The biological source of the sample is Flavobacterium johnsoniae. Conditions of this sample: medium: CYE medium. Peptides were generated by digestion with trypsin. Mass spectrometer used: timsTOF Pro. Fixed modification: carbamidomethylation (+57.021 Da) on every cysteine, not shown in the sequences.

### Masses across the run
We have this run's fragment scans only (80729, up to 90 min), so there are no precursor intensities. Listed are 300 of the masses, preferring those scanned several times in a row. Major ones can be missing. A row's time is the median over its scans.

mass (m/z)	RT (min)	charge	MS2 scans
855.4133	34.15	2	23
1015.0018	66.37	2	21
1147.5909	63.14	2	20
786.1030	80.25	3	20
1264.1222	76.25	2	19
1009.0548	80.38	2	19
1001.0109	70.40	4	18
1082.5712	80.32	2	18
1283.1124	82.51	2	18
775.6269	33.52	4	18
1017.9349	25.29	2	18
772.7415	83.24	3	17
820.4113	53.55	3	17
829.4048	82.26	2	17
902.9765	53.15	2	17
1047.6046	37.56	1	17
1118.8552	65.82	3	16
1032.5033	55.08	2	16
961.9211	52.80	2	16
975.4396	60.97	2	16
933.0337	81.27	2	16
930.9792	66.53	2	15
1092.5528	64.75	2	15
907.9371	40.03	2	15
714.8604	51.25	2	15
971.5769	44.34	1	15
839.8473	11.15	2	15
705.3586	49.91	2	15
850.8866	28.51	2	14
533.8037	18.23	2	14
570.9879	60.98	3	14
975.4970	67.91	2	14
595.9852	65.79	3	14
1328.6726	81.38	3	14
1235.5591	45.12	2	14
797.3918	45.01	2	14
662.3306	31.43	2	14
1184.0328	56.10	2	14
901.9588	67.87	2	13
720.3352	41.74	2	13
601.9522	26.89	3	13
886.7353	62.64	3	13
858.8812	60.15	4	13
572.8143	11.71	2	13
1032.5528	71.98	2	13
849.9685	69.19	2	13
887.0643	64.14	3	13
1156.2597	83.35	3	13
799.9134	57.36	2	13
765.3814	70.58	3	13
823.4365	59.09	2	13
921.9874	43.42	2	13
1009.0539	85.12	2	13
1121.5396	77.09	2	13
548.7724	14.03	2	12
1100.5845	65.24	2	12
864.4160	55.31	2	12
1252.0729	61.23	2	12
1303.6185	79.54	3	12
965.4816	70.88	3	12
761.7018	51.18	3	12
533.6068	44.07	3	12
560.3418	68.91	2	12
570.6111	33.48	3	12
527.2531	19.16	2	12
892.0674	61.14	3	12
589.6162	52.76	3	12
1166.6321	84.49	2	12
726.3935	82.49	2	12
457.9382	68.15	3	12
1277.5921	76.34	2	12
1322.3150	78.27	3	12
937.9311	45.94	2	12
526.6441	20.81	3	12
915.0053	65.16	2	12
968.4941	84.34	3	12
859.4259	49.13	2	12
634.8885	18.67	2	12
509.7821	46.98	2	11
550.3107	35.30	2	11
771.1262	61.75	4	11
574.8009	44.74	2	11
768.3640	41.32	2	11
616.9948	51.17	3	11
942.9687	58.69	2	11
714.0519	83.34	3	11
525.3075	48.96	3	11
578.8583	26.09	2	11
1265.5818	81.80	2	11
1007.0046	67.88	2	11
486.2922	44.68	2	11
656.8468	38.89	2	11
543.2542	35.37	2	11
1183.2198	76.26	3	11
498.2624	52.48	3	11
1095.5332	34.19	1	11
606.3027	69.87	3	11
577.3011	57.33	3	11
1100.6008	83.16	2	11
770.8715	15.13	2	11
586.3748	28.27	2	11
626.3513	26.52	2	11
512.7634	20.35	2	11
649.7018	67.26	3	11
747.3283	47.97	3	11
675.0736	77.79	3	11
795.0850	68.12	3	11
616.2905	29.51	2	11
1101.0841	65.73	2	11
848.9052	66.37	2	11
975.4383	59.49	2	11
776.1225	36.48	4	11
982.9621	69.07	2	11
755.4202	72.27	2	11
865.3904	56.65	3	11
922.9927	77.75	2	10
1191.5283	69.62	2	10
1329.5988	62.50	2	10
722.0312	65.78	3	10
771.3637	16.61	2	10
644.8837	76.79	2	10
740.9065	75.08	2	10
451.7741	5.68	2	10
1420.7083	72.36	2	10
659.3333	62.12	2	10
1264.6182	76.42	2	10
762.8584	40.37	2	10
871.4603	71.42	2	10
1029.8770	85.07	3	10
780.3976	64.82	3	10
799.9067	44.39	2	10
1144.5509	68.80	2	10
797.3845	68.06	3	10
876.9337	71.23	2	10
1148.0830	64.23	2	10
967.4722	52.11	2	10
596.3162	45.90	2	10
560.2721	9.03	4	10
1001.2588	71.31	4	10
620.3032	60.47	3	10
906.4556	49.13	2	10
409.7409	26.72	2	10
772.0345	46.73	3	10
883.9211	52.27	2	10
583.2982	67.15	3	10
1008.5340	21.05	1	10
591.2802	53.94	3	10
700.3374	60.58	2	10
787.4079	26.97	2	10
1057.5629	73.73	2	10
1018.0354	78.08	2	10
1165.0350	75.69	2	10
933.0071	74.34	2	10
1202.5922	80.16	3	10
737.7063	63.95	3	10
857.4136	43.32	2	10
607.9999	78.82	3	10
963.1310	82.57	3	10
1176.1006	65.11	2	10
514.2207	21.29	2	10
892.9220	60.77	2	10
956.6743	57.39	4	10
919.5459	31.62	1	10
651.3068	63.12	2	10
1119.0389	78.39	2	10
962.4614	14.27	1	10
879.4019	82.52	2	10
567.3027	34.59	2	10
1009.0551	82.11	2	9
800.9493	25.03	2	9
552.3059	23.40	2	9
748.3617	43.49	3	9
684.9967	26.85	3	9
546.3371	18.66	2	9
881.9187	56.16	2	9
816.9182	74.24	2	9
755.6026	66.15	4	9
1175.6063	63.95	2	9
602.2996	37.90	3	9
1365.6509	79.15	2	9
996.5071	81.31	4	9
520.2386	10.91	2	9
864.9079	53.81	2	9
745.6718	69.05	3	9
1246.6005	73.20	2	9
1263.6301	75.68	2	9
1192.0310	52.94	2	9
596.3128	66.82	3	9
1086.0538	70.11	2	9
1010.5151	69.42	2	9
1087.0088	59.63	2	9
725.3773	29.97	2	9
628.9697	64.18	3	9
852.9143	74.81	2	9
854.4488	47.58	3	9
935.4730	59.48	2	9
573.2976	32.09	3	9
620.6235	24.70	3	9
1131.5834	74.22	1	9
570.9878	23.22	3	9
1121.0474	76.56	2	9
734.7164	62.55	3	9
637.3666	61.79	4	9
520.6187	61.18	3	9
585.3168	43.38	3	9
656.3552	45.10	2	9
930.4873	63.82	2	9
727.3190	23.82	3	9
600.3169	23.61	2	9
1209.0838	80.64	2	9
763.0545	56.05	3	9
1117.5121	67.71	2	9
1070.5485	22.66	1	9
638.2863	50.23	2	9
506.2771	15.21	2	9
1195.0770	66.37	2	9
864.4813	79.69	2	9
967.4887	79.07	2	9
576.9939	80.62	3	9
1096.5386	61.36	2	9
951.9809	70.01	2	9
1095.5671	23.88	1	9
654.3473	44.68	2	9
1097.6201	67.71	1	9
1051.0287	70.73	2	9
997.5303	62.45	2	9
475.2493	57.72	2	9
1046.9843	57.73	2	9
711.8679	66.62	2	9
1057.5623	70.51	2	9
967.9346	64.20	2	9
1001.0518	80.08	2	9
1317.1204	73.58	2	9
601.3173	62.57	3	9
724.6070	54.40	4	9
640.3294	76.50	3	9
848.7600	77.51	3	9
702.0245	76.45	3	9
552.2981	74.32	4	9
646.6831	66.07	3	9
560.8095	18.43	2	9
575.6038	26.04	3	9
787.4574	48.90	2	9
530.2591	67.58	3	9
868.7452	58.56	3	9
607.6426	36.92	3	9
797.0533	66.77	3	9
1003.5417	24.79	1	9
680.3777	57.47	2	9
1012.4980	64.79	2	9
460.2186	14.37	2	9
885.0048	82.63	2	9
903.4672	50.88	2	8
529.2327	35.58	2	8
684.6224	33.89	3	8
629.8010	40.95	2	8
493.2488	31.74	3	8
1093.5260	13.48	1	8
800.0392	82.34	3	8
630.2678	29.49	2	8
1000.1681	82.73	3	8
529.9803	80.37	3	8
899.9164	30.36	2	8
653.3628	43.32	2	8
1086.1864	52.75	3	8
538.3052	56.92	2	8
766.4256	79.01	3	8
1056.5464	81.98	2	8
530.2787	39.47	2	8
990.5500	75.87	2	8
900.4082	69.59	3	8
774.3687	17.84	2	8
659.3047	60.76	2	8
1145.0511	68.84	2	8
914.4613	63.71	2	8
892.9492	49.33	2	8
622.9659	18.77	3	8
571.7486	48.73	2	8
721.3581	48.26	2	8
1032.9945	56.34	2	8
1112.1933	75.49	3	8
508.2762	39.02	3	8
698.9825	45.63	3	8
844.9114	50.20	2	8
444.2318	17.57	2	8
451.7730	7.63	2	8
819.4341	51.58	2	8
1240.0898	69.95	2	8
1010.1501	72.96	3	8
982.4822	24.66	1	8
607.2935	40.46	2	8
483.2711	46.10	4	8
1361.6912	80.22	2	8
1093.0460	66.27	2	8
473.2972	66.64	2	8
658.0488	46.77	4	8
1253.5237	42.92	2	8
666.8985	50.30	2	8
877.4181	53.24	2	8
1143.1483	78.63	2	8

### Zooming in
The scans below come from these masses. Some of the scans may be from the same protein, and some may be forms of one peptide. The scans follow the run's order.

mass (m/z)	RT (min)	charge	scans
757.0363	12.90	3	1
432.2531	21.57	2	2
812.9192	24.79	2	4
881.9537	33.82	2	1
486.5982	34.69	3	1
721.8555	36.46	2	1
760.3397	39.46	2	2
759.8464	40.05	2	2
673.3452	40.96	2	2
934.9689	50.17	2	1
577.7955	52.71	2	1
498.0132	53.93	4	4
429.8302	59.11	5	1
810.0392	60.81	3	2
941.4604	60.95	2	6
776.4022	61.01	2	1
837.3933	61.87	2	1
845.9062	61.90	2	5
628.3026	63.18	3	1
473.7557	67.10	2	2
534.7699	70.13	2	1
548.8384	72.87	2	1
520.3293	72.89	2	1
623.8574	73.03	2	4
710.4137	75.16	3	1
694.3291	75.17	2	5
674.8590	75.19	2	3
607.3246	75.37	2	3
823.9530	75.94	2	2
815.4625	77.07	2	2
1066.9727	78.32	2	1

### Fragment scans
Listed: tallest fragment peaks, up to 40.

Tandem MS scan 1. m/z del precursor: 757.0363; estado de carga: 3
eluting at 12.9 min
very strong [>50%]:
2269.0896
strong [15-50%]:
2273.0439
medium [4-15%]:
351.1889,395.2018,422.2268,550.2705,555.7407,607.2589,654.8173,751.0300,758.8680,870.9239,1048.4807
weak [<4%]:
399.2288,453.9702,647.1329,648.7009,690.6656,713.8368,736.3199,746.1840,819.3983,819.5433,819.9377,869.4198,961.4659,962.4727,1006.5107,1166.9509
Fragment ions: 607.2589 y5; 736.3199 y6 +E; 961.4659 y8 +PK; 713.8368 y12^2; 869.4198 y15^2 +TPL; 395.2018 b4; 422.2268 b8^2; 1006.5107 b9 +Y; 654.8173 b12^2 +STN; 758.8680 b14-17^2; 751.0300 precursor-18^3; 2269.0896 precursor
Suggested sequence: VTGHHTPLYSTNPKEESTDR
Estimated confidence: high
Other possibilities: none close

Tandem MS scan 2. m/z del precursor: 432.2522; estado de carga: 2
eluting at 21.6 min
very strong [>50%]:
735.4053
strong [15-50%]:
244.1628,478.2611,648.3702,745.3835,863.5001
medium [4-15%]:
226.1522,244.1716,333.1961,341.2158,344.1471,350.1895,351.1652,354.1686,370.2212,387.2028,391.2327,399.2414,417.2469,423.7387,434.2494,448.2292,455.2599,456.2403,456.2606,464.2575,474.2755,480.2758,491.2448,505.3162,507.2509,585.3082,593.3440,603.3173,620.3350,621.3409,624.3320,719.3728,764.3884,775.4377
Fragment ions: 244.1628 y2 +PK; 391.2327 y3 +F; 478.2611 y4 +S; 648.3702 y6 +GI; 735.4053 y7 +S; 620.3350 b6; 226.1522 y2-18; 455.2599 b5-18; 456.2403 b5-17; 603.3173 b6-17; 350.1895 b7-18^2; 423.7387 precursor-17^2
Suggested sequence: KSGISFPK
Estimated confidence: very high
Other possibilities: none close

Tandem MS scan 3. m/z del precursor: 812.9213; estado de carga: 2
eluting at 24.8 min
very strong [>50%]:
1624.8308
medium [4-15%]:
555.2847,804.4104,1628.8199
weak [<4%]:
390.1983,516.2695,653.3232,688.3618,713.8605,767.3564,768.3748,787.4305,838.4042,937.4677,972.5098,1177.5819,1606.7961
Fragment ions: 390.1983 y3 +NEK; 688.3618 y6 +VAQ; 787.4305 y7 +V; 972.5098 y9 +NA; 555.2847 y10^2 +H; 516.2695 b5; 653.3232 b6 +H; 838.4042 b8 +NA; 937.4677 b9 +V; 804.4104 precursor-17^2; 1624.8308 precursor
Suggested sequence: LSSDLHNAVVAQNEK
Estimated confidence: high
Other possibilities: none close

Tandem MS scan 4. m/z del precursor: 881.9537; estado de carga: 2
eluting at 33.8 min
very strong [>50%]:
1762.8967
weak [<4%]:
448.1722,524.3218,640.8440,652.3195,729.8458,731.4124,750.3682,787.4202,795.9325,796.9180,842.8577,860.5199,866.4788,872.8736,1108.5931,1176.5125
Fragment ions: 866.4788 y7; 1108.5931 y9 +IE; 731.4124 y12^2 +PQK; 795.9325 y13^2 +E; 787.4202 y13-17^2; 750.3682 b7-18; 1762.8967 precursor
Suggested sequence: GDEPQKIEYDALTKR
Estimated confidence: high
Other possibilities: none close

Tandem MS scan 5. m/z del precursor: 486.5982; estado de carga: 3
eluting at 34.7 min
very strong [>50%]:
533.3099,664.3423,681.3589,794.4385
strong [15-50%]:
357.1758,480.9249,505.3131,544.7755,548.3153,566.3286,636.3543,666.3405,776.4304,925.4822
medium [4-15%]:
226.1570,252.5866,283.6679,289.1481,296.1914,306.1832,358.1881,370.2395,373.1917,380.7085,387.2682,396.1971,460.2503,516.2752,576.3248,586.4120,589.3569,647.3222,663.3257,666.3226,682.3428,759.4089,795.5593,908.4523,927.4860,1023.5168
Fragment ions: 566.3286 y4; 283.6679 y4^2; 681.3589 y5 +D; 794.4385 y6 +I; 925.4822 y7 +M; 544.7755 y8^2 +Y; 370.2395 b4; 533.3099 b5 +Y; 664.3423 b6 +M; 548.3153 y4-18; 776.4304 y6-18; 908.4523 y7-17; 516.2752 b5-17; 647.3222 b6-17; 759.4089 b7-18; 380.7085 b7-17^2; 505.3131 a5; 636.3543 a6; 480.9249 precursor-17^3; 357.1758 internal IDQ
Suggested sequence: KAGLYMIDQYKK
Estimated confidence: high
Other possibilities: none close

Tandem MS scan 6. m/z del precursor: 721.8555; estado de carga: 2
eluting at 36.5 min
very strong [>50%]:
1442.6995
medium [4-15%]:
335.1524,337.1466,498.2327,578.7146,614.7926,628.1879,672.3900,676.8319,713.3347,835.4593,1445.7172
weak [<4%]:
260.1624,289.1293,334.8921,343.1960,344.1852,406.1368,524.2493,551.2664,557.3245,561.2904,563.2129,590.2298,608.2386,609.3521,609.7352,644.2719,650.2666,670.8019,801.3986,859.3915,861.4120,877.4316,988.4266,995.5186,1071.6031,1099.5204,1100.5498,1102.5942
Fragment ions: 335.1524 y2 +CR; 608.2386 y5 +SAD; 1099.5204 y9; 614.7926 y10^2 +E; 344.1852 b3 +TIE; 835.4593 b7; 590.2298 y5-18; 713.3347 precursor-17^2; 1442.6995 precursor
Suggested sequence: TIELQHLSADCR
Estimated confidence: high
Other possibilities: none close

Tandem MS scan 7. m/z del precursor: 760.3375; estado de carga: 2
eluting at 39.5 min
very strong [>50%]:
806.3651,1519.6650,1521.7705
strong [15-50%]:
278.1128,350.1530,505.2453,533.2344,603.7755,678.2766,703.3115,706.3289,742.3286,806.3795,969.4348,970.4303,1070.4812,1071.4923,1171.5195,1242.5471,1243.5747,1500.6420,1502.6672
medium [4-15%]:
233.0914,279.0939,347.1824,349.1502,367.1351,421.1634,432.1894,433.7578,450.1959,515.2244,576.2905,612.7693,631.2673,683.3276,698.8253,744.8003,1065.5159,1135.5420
Fragment ions: 505.2453 y4; 806.3651 y7 +TEA; 969.4348 y8 +Y; 1070.4812 y9 +T; 1171.5195 y10 +T; 1242.5471 y11 +A; 703.3115 y12^2 +Y; 278.1128 b2 +NY; 349.1502 b3 +A; 450.1959 b4 +T; 612.7693 y11-18^2; 432.1894 b4-18; 533.2344 b5-18; 1519.6650 precursor; 970.4303 y8 isotope; 1071.4923 y9 isotope
Suggested sequence: NYATTYTEAN(+0.98)GWK
Estimated confidence: high
Other possibilities: none close

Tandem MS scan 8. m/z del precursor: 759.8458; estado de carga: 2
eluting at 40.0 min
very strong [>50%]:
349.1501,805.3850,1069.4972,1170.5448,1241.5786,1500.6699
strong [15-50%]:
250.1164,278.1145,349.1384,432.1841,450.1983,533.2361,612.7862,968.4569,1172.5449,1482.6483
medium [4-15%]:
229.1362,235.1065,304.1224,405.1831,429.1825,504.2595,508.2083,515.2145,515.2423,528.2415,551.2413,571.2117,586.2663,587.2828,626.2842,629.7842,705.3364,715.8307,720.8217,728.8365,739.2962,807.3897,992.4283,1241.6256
Against scan 7, the neutral mass is about 0.98 Da lighter. Recurring here: that scan's b2, b3 and b4. Shifted by that mass: that scan's y4 to 504.2595, y7 to 805.3850, y8 to 968.4569, y9 to 1069.4972, y10 to 1170.5448.
Fragment ions: 504.2595 y4; 805.3850 y7 +TEA; 968.4569 y8 +Y; 1069.4972 y9 +T; 1170.5448 y10 +T; 1241.5786 y11 +A; 278.1145 b2 +NY; 349.1501 b3 +A; 450.1983 b4 +T; 551.2413 b5 +T; 612.7862 y11-17^2; 432.1841 b4-18; 533.2361 b5-18; 250.1164 a2; 235.1065 internal YA
Suggested sequence: NYATTYTEANGWK
Estimated confidence: very high
Other possibilities: none close

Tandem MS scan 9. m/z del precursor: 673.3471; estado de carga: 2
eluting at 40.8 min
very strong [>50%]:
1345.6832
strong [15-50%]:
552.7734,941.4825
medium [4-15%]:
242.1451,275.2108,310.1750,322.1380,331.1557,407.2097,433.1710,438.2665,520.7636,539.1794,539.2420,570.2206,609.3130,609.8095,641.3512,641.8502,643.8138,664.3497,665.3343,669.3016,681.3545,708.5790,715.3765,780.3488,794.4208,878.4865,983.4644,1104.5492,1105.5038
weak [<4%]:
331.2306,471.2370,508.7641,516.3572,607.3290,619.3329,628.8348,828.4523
Fragment ions: 275.2108 y2 +KK; 438.2665 y3 +Y; 681.3545 y5 +DQ; 941.4825 y7 +M(+15.99)I; 471.2370 y7^2; 1104.5492 y8 +Y; 552.7734 y8^2; 609.3130 y9^2 +L; 665.3343 b6; 780.3488 b7 +D; 664.3497 precursor-18^2; 1345.6832 precursor; 609.8095 y9^2 isotope
Suggested sequence: AGLYM(+15.99)IDQYKK
Estimated confidence: very high
Other possibilities: none close

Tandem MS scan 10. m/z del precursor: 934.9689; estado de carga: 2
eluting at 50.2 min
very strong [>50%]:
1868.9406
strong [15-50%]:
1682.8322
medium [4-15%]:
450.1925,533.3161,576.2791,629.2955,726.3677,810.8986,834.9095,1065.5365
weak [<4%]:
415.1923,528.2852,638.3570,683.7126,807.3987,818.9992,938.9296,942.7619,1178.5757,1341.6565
Fragment ions: 1178.5757 y10; 1341.6565 y11 +Y; 1682.8322 y14 +PMI; 528.2852 b5; 1868.9406 precursor
Suggested sequence: SVPMIYNGQEIGYNKR
Estimated confidence: low
Other possibilities: none close

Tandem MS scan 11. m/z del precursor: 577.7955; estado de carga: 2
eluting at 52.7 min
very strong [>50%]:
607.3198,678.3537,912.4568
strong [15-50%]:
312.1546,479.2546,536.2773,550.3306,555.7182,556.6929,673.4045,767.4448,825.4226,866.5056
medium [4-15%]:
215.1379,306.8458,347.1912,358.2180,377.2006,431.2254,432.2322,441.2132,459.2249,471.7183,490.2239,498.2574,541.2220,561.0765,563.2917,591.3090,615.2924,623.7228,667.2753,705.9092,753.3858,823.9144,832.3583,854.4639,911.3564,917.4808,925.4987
Fragment ions: 479.2546 y4; 536.2773 y5 +G; 607.3198 y6 +A; 678.3537 y7 +A; 825.4226 y8 +F; 912.4568 y9 +S; 312.1546 b3-18; 459.2249 b4-18; 215.1379 a2
Suggested sequence: ELSFAAGGFQK
Estimated confidence: very high
Other possibilities: none close

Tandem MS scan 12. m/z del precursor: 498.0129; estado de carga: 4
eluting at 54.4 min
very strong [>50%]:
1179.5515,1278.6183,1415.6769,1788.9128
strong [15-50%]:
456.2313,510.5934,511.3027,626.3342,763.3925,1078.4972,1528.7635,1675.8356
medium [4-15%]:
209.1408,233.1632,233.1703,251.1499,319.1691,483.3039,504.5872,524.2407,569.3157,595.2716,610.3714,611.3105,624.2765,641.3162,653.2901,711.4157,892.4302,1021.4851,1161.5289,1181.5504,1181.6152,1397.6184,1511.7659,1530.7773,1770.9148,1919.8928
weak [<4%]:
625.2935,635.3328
Fragment ions: 319.1691 y3 +GSR; 456.2313 y4 +H; 569.3157 y5 +L; 626.3342 y6 +G; 763.3925 y7 +H; 892.4302 y8 +E; 1021.4851 y9 +E; 1078.4972 y10 +G; 1179.5515 y11 +T; 1278.6183 y12 +V; 1415.6769 y13 +H; 1528.7635 y14 +L; 1675.8356 y15 +F; 1788.9128 y16 +L; 711.4157 b6; 1161.5289 y11-18; 1770.9148 y16-18; 251.1499 internal LH; 511.3027 internal LFLH
Suggested sequence: SILFLHVTGEEHGLHGSR
Estimated confidence: very high
Other possibilities: none close

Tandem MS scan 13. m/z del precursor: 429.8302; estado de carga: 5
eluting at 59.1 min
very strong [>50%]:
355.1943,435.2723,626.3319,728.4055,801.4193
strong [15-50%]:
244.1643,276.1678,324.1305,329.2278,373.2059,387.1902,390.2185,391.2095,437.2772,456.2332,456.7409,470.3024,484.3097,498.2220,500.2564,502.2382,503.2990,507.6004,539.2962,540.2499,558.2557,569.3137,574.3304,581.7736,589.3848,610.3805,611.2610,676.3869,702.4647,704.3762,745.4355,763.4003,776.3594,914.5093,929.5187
Relative to scan 12, the neutral mass is about 156.09 Da heavier. The peaks in common include that scan's y4, y5, y6 and y7.
Fragment ions: 456.2332 y4; 569.3137 y5 +L; 626.3319 y6 +G; 763.4003 y7 +H; 470.3024 b4; 502.2382 y9-18^2; 581.7736 y11-17^2; 329.2278 a3
Suggested sequence: RSILFLHVTGEEHGLHGSR
Estimated confidence: high
Other possibilities: none close

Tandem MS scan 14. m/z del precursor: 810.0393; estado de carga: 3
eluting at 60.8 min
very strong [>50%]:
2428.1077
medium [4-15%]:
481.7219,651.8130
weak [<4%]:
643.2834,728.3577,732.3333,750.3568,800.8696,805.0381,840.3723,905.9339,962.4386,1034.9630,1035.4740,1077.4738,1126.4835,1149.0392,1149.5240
Fragment ions: 962.4386 y7; 481.7219 y7^2; 1077.4738 y8 +D; 651.8130 y10^2 +PK; 1034.9630 y16^2; 1149.0392 y18^2 +DL; 750.3568 b6; 1126.4835 b9 +FND; 732.3333 b6-18; 2428.1077 precursor
Suggested sequence: MDLDFKFNDPKDPNHFYER
Estimated confidence: high
Other possibilities: none close

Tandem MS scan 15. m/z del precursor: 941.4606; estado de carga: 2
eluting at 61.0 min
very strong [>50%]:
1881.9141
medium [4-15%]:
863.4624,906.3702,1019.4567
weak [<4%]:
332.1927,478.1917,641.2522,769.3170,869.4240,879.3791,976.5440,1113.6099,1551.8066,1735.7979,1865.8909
Fragment ions: 332.1927 y3 +NAK; 863.4624 y8; 976.5440 y9 +I; 1113.6099 y10 +H; 1551.8066 y13 +FYQ; 478.1917 b5; 641.2522 b6 +Y; 769.3170 b7 +Q; 906.3702 b8 +H; 1019.4567 b9 +I; 1735.7979 b16; 1881.9141 precursor
Suggested sequence: GASDFYQHIPASYLNAK
Estimated confidence: very high
Other possibilities: none close

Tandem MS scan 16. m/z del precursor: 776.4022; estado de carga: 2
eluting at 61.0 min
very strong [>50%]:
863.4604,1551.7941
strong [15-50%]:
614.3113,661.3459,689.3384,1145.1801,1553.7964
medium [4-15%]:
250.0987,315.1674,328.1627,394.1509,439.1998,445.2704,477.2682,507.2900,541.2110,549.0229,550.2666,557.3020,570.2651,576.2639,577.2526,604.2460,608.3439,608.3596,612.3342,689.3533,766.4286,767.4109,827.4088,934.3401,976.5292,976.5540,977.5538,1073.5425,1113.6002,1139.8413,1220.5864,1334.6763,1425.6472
Relative to scan 15, this peptide measures about 330.12 Da lighter. Recurring here: that scan's y8, y9 and y10. Moved by the same mass: scan 15's b7 to 439.1998 (b3 here), b8 to 576.2639 (b4 here), b9 to 689.3384 (b5 here).
Fragment ions: 445.2704 y4; 608.3439 y5 +Y; 863.4604 y8 +PAS; 976.5540 y9 +I; 1113.6002 y10 +H; 557.3020 y10^2; 439.1998 b3 +FYQ; 576.2639 b4 +H; 689.3384 b5 +I; 1220.5864 b10; 1334.6763 b11 +N; 315.1674 y3-17; 612.3342 y11-18^2; 661.3459 a5; 767.4109 precursor-18^2; 1551.7941 precursor; 977.5538 y9 isotope
Suggested sequence: FYQHIPASYLNAK
Estimated confidence: very high
Other possibilities: none close

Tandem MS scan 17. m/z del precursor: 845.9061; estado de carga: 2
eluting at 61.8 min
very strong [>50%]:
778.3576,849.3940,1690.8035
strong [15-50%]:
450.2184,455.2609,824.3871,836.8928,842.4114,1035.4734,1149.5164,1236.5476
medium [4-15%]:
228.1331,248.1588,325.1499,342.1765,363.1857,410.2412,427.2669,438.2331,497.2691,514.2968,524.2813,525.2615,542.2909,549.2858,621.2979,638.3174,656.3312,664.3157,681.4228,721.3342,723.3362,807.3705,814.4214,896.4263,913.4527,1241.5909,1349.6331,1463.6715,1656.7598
Fragment ions: 248.1588 y2 +TK; 363.1857 y3 +D; 450.2184 y4 +S; 549.2858 y5 +V; 664.3157 y6 +D; 721.3342 y7 +G; 778.3576 y8 +G; 849.3940 y9 +A; 1035.4734 y10 +W; 1149.5164 y11 +N; 1236.5476 y12 +S; 1349.6331 y13 +L; 1463.6715 y14 +N; 228.1331 b3 +GGL; 342.1765 b4 +N; 455.2609 b5 +L; 542.2909 b6 +S; 656.3312 b7 +N; 842.4114 b8 +W; 913.4527 b9 +A; 1241.5909 b13; 723.3362 y14-18^2; 325.1499 b4-17; 438.2331 b5-17; 524.2813 b6-18; 525.2615 b6-17; 638.3174 b7-18; 896.4263 b9-17; 427.2669 a5; 514.2968 a6; 814.4214 a8; 836.8928 precursor-18^2; 1690.8035 precursor
Suggested sequence: GGLNLSNWAGGDVSDTK
Estimated confidence: very high
Other possibilities: none close

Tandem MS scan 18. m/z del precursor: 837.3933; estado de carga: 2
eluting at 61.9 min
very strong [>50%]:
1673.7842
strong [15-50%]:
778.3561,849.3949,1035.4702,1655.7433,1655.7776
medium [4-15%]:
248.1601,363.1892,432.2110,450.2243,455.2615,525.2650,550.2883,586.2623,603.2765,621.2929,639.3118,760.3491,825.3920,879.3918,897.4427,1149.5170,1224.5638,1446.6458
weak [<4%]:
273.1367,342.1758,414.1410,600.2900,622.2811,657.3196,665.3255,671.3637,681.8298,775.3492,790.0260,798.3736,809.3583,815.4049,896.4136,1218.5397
Fragment ions: 248.1601 y2 +TK; 363.1892 y3 +D; 450.2243 y4 +S; 778.3561 y8; 849.3949 y9 +A; 1035.4702 y10 +W; 1149.5170 y11 +N; 1446.6458 y14 +N(-17.03)LS; 525.2650 b6; 639.3118 b7 +N; 825.3920 b8 +W; 896.4136 b9 +A; 1224.5638 b13; 432.2110 y4-18; 760.3491 y8-18; 1218.5397 y12-18; 621.2929 b7-18; 622.2811 b7-17; 879.3918 b9-17; 1673.7842 precursor
Suggested sequence: GGLN(-17.03)LSNWAGGDVSDTK
Estimated confidence: very low
Other possibilities: GGLNLSN(-17.03)WAGGDVSDTK, very low

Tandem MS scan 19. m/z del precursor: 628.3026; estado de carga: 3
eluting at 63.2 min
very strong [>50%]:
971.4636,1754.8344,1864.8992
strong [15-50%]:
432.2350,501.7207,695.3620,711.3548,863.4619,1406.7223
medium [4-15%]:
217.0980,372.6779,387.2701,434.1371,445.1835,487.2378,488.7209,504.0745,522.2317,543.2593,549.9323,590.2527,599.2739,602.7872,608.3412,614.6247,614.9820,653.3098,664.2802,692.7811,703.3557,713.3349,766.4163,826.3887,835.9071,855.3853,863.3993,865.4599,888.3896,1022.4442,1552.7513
Fragment ions: 608.3412 y5; 695.3620 y6 +S; 766.4163 y7 +A; 863.4619 y8 +P; 432.2350 y8^2; 703.3557 y12^2; 1552.7513 y13 +F; 1754.8344 y15 +SD; 445.1835 b8-18^2; 501.7207 b9-18^2; 543.2593 internal YQ(+0.98)HI
Suggested sequence: GASDFYQ(+0.98)HIPASYLNAK
Estimated confidence: high
Other possibilities: none close

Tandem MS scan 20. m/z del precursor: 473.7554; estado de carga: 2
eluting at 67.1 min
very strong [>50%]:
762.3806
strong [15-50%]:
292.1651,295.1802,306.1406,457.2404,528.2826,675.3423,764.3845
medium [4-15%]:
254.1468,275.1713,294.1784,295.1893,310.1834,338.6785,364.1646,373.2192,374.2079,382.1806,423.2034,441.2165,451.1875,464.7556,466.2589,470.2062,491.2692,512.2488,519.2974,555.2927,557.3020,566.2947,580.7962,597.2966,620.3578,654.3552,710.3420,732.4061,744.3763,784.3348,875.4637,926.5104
Fragment ions: 294.1784 y2 +KF; 457.2404 y3 +Y; 528.2826 y4 +A; 675.3423 y5 +F; 762.3806 y6 +S; 875.4637 y7 +L; 744.3763 y6-18; 254.1468 b3-18; 764.3845 b7-17; 464.7556 precursor-18^2; 292.1651 internal YK; 306.1406 internal SFA
Suggested sequence: ALSFAYKF
Estimated confidence: very high
Other possibilities: none close

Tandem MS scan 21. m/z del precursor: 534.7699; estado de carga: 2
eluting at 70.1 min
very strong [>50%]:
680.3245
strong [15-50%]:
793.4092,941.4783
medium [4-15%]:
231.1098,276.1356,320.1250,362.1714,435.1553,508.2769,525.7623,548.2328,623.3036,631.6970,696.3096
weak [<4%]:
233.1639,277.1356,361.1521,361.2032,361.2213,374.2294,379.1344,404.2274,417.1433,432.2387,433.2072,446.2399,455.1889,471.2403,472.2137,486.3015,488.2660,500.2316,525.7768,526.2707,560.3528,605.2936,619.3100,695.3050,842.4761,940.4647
Fragment ions: 508.2769 y4; 623.3036 y5 +D; 680.3245 y6 +G; 793.4092 y7 +L; 276.1356 b3 +GAF; 446.2399 b5 +LG; 605.2936 y5-18; 525.7623 precursor-18^2; 320.1250 internal GDF; 362.1714 internal FDV; 433.2072 internal FLGD
Suggested sequence: GAFLGDFDVK
Estimated confidence: very high
Other possibilities: none close

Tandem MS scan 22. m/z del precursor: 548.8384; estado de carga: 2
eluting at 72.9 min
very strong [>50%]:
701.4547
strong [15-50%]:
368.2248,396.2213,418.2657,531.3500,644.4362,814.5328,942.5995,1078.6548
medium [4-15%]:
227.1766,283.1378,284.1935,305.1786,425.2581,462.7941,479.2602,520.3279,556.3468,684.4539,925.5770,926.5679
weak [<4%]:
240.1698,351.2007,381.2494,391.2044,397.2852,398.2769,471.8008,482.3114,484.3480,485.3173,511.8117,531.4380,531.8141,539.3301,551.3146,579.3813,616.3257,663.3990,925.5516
Fragment ions: 305.1786 y3 +SAK; 418.2657 y4 +L; 531.3500 y5 +L; 644.4362 y6 +I; 701.4547 y7 +G; 814.5328 y8 +L; 942.5995 y9 +Q; 471.8008 y9^2; 520.3279 y10^2 +P; 283.1378 b3 +GPQ; 396.2213 b4 +L; 925.5770 y9-17; 462.7941 y9-18^2; 511.8117 y10-17^2; 227.1766 internal IL
Suggested sequence: GPQLGILLSAK
Estimated confidence: high
Other possibilities: GPQIGILLSAK, very low

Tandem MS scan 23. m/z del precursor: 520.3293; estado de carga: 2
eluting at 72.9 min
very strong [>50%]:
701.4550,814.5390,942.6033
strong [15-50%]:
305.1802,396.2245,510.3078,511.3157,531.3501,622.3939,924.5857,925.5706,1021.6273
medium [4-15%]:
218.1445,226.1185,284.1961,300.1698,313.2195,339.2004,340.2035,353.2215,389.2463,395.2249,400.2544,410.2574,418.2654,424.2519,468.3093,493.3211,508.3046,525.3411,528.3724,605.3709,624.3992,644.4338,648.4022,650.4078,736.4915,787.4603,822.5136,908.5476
Compared with scan 22, this peptide measures about 57.02 Da lighter. The peaks in common include that scan's y3, y4, y5, y6, y7, y8 and y9. Shifted by that mass: that scan's b3 to 226.1185 (b2 here), b4 to 339.2004 (b3 here).
Fragment ions: 305.1802 y3 +SAK; 418.2654 y4 +L; 531.3501 y5 +L; 644.4338 y6 +I; 701.4550 y7 +G; 814.5390 y8 +L; 942.6033 y9 +Q; 226.1185 b2 +PQ; 339.2004 b3 +L; 396.2245 b4 +G; 622.3939 b6 +IL; 822.5136 b8 +LS; 400.2544 y4-18; 924.5857 y9-18; 925.5706 y9-17; 605.3709 b6-17; 284.1961 internal LGI
Suggested sequence: PQLGILLSAK
Estimated confidence: high
Other possibilities: PQIGILLSAK, very low

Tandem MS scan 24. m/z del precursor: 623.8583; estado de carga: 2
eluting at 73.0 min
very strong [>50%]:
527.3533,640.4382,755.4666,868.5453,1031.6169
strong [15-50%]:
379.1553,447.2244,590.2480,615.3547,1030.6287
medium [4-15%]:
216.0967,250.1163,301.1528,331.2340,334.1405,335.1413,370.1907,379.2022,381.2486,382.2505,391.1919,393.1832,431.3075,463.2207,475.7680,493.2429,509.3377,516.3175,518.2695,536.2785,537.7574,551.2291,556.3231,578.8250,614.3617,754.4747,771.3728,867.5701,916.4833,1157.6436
Fragment ions: 331.2340 y3 +LAK; 527.3533 y5 +PV; 640.4382 y6 +I; 755.4666 y7 +N(+0.98); 868.5453 y8 +L; 1031.6169 y9 +Y; 516.3175 y9^2; 216.0967 b2 +TN; 379.1553 b3 +Y; 916.4833 b8; 590.2480 b5-17; 615.3547 precursor-17^2; 381.2486 internal PVLA
Suggested sequence: TNYLN(+0.98)IPVLAK
Estimated confidence: very high
Other possibilities: none close

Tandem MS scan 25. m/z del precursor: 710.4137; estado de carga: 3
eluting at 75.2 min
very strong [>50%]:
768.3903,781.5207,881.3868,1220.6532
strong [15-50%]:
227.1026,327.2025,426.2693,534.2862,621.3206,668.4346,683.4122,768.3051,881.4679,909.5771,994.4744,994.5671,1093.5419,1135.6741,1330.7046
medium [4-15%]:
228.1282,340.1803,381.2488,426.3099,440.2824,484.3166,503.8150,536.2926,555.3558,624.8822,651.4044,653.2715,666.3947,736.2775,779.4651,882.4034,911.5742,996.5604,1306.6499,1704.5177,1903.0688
Fragment ions: 534.2862 y5; 621.3206 y6 +S; 768.3903 y7 +F; 881.4679 y8 +L; 994.5671 y9 +L; 1220.6532 y11 +PE; 1903.0688 y17; 484.3166 b4; 668.4346 b6 +LA; 781.5207 b7 +I; 909.5771 b8 +Q; 503.8150 b9^2 +P; 1135.6741 b10 +E; 624.8822 b11^2 +L; 1330.7046 y12-18; 651.4044 b6-17; 227.1026 internal PE; 426.2693 internal LAIQ; 426.3099 internal KLAI
Suggested sequence: IIEKLAIQPELLFSTQGTK
Estimated confidence: very high
Other possibilities: none close

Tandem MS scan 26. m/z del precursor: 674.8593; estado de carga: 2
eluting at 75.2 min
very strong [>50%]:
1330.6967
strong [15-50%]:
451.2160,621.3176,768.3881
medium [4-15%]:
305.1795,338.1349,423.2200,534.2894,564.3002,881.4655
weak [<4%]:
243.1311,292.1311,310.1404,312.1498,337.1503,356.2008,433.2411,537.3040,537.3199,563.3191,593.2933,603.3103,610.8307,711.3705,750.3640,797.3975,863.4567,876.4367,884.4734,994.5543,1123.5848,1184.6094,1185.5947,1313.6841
Against scan 25, this peptide measures about 780.52 Da lighter. Recurring here: that scan's y5, y6, y7, y8 and y9.
Fragment ions: 305.1795 y3 +GTK; 433.2411 y4 +Q; 534.2894 y5 +T; 621.3176 y6 +S; 768.3881 y7 +F; 881.4655 y8 +L; 994.5543 y9 +L; 1123.5848 y10 +E; 610.8307 y11^2 +P; 603.3103 y6-18; 750.3640 y7-18; 863.4567 y8-18; 337.1503 b3-18; 338.1349 b3-17; 451.2160 b4-17; 563.3191 b5-18; 564.3002 b5-17; 711.3705 b6-17; 1184.6094 b11-18; 1185.5947 b11-17; 243.1311 internal EL
Suggested sequence: QPELLFSTQGTK
Estimated confidence: very high
Other possibilities: none close

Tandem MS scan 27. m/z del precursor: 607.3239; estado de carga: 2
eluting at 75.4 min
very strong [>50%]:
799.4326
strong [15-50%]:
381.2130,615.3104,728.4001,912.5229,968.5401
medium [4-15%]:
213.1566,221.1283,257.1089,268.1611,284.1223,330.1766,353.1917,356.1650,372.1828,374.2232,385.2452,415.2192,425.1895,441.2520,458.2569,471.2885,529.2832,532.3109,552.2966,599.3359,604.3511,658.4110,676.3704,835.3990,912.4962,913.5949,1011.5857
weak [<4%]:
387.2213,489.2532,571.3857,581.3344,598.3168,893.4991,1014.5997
Fragment ions: 381.2130 y3 +AYK; 615.3104 y5 +SF; 728.4001 y6 +L; 799.4326 y7 +A; 912.5229 y8 +L; 1011.5857 y9 +V; 415.2192 b4; 599.3359 b6 +AL; 284.1223 b3-18; 581.3344 b6-18; 387.2213 a4; 598.3168 precursor-18^2; 385.2452 internal LALS
Suggested sequence: N(+0.98)SVLALSFAYK
Estimated confidence: very high
Other possibilities: none close

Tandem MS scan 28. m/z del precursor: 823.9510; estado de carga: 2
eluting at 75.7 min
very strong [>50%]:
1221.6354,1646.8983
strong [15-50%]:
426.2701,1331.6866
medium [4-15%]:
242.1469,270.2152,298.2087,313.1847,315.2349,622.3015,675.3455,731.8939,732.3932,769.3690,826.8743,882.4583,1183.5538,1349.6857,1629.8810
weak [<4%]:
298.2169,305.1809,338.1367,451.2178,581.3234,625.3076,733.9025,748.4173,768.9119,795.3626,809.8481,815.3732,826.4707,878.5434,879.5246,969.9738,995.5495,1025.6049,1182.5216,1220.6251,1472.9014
Fragment ions: 305.1809 y3 +GTK; 622.3015 y6 +STQ(+0.98); 769.3690 y7 +F; 882.4583 y8 +L; 995.5495 y9 +L; 1221.6354 y11 +PE; 1349.6857 y12 +Q; 675.3455 y12^2; 731.8939 y13^2 +I; 298.2087 b3 +LAI; 426.2701 b4 +Q; 878.5434 b8; 1025.6049 b9 +F; 1331.6866 y12-18; 748.4173 b7-17; 270.2152 a3; 1646.8983 precursor; 313.1847 internal AIQ; 732.3932 y13^2 isotope
Suggested sequence: LAIQPELLFSTQ(+0.98)GTK
Estimated confidence: high
Other possibilities: none close

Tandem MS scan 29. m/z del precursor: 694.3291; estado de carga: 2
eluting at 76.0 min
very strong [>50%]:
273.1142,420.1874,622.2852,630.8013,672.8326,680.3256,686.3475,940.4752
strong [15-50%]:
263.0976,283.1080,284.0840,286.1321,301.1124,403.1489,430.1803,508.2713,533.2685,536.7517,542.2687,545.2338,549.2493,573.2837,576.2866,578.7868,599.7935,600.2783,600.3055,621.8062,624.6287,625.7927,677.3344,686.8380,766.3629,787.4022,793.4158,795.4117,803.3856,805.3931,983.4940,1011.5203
Compared with scan 21, this peptide measures about 319.12 Da heavier. The peaks in common include scan 21's y4, y6 and y7.
Fragment ions: 508.2713 y4; 680.3256 y6 +GD; 793.4158 y7 +L; 940.4752 y8 +F; 1011.5203 y9 +A; 263.0976 b2 +FD; 430.1803 b5-18; 301.1124 internal DGGA
Suggested sequence: FDGGAFLGDFDVK
Estimated confidence: very high
Other possibilities: none close

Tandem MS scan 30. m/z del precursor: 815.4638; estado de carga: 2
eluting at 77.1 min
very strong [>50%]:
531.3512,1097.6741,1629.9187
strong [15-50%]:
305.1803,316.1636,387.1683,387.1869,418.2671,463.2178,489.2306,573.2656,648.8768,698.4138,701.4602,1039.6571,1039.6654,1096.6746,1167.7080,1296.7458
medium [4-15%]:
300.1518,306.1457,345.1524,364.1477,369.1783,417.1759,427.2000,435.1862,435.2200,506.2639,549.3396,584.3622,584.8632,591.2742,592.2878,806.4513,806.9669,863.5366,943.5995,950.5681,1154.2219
Compared with scan 22, the neutral mass is about 533.25 Da heavier. The peaks in common include scan 22's y3, y4, y5 and y7.
Fragment ions: 305.1803 y3 +SAK; 418.2671 y4 +L; 531.3512 y5 +L; 701.4602 y7 +GI; 1039.6571 y10 +PQL; 1096.6746 y11 +G; 1167.7080 y12 +A; 584.3622 y12^2; 1296.7458 y13 +E; 648.8768 y13^2; 698.4138 y14^2 +V; 463.2178 b4; 591.2742 b6 +AG; 316.1636 b3-18; 573.2656 b6-18; 806.4513 precursor-18^2; 806.9669 precursor-17^2; 1629.9187 precursor; 387.1869 internal SVEA; 584.8632 y12^2 isotope
Suggested sequence: FSVEAGPQLGILLSAK
Estimated confidence: very high
Other possibilities: none close

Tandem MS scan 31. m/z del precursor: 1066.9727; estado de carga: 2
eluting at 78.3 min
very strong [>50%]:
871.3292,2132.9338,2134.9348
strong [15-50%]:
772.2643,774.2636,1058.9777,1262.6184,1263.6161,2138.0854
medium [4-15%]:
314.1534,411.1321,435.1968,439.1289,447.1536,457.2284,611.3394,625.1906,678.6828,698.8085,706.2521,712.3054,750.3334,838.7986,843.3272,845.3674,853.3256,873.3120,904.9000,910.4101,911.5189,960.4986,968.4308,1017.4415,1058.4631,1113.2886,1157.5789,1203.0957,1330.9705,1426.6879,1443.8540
Fragment ions: 1262.6184 y11; 439.1289 b3 +CDY; 625.1906 b5 +AD; 772.2643 b6 +F; 871.3292 b7 +V; 853.3256 b7-18; 411.1321 a3; 1058.4631 precursor-17^2; 2132.9338 precursor
Suggested sequence: CDYADFVPNNFWADAISK
Estimated confidence: low
Other possibilities: none close

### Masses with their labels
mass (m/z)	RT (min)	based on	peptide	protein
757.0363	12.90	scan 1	VTGHHTPLYSTNPKEESTDR	chitinase (A5FAK7)
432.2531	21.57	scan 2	KSGISFPK	Peptidase family M28 (A0A1M5IP66)
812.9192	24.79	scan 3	LSSDLHNAVVAQNEK	Peptidase family M28 (A0A1M5IP66)
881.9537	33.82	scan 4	GDEPQKIEYDALTKR	Peptidase family M28 (A0A1M5IP66)
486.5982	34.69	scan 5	KAGLYMIDQYKK	Peptidase family M28 (A0A1M5IP66)
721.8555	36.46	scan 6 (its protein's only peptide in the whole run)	TIELQHLSADCR	Sulfate permease, SulP family (A0A1M5FQY7) (rests on one peptide)
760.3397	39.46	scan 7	NYATTYTEAN(+0.98)GWK	chitinase (A5FAK7)
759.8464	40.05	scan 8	NYATTYTEANGWK	chitinase (A5FAK7)
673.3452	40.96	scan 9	AGLYM(+15.99)IDQYKK	Peptidase family M28 (A0A1M5IP66)
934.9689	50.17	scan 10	SVPMIYNGQEIGYNKR (uncertain)	Candidate alpha glycosidase Glycoside hydrolase family 13 (A5FKM1), if the peptide is right
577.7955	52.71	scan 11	ELSFAAGGFQK	chitinase (A5FAK7)
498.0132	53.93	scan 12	SILFLHVTGEEHGLHGSR	Peptidase family M28 (A0A1M5IP66)
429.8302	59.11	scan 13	RSILFLHVTGEEHGLHGSR	Peptidase family M28 (A0A1M5IP66)
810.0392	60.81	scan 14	MDLDFKFNDPKDPNHFYER	Peptidase family M28 (A0A1M5IP66)
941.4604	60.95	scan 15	GASDFYQHIPASYLNAK	Peptidase family M28 (A0A1M5IP66)
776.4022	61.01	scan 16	FYQHIPASYLNAK	Peptidase family M28 (A0A1M5IP66)
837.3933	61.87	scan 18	GGLN(-17.03)LSNWAGGDVSDTK (only a guess)	Outer membrane protein beta-barrel domain-containing protein (A5FNR0), if the peptide is right
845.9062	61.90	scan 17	GGLNLSNWAGGDVSDTK	Outer membrane protein beta-barrel domain-containing protein (A5FNR0)
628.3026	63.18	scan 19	GASDFYQ(+0.98)HIPASYLNAK	Peptidase family M28 (A0A1M5IP66)
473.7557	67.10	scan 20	ALSFAYKF	Outer membrane protein beta-barrel domain-containing protein (A5FNR0)
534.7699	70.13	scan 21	GAFLGDFDVK	Outer membrane protein beta-barrel domain-containing protein (A5FNR0)
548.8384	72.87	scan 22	GPQLGILLSAK	Outer membrane protein beta-barrel domain-containing protein (A5FNR0)
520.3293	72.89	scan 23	PQLGILLSAK	Outer membrane protein beta-barrel domain-containing protein (A5FNR0)
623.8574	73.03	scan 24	TNYLN(+0.98)IPVLAK	Outer membrane protein beta-barrel domain-containing protein (A5FNR0)
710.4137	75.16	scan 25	IIEKLAIQPELLFSTQGTK	Outer membrane protein beta-barrel domain-containing protein (A5FNR0)
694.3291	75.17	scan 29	FDGGAFLGDFDVK	Outer membrane protein beta-barrel domain-containing protein (A5FNR0)
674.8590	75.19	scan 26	QPELLFSTQGTK	Outer membrane protein beta-barrel domain-containing protein (A5FNR0)
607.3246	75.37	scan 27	N(+0.98)SVLALSFAYK	Outer membrane protein beta-barrel domain-containing protein (A5FNR0)
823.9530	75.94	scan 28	LAIQPELLFSTQ(+0.98)GTK	Outer membrane protein beta-barrel domain-containing protein (A5FNR0)
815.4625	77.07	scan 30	FSVEAGPQLGILLSAK	Outer membrane protein beta-barrel domain-containing protein (A5FNR0)
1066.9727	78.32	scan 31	CDYADFVPNNFWADAISK (uncertain)	Candidate alpha glycosidase Glycoside hydrolase family 13 (A5FKM1), if the peptide is right

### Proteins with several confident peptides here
- Scans 1, 7, 8 and 11: 3 peptides of chitinase (Fjoh_4757, A5FAK7). These scans cover residues 172-182, 214-233 and 283-295 of its 364 residues.
- Scans 2, 3, 4, 5, 9, 12, 13, 14, 15, 16 and 19: 10 peptides of Peptidase family M28 (SAMN05444388_102191, A0A1M5IP66). These scans cover residues 67-102, 176-194, 238-252, 256-274 and 302-316 of its 341 residues.
- Scans 17, 20, 21, 22, 23, 24, 25, 26, 27, 28, 29 and 30: 12 peptides of Outer membrane protein beta-barrel domain-containing protein (Fjoh_0125, A5FNR0). These scans cover residues 28-44, 59-101, 108-123 and 183-194 of its 194 residues. Scan 18 may belong here too.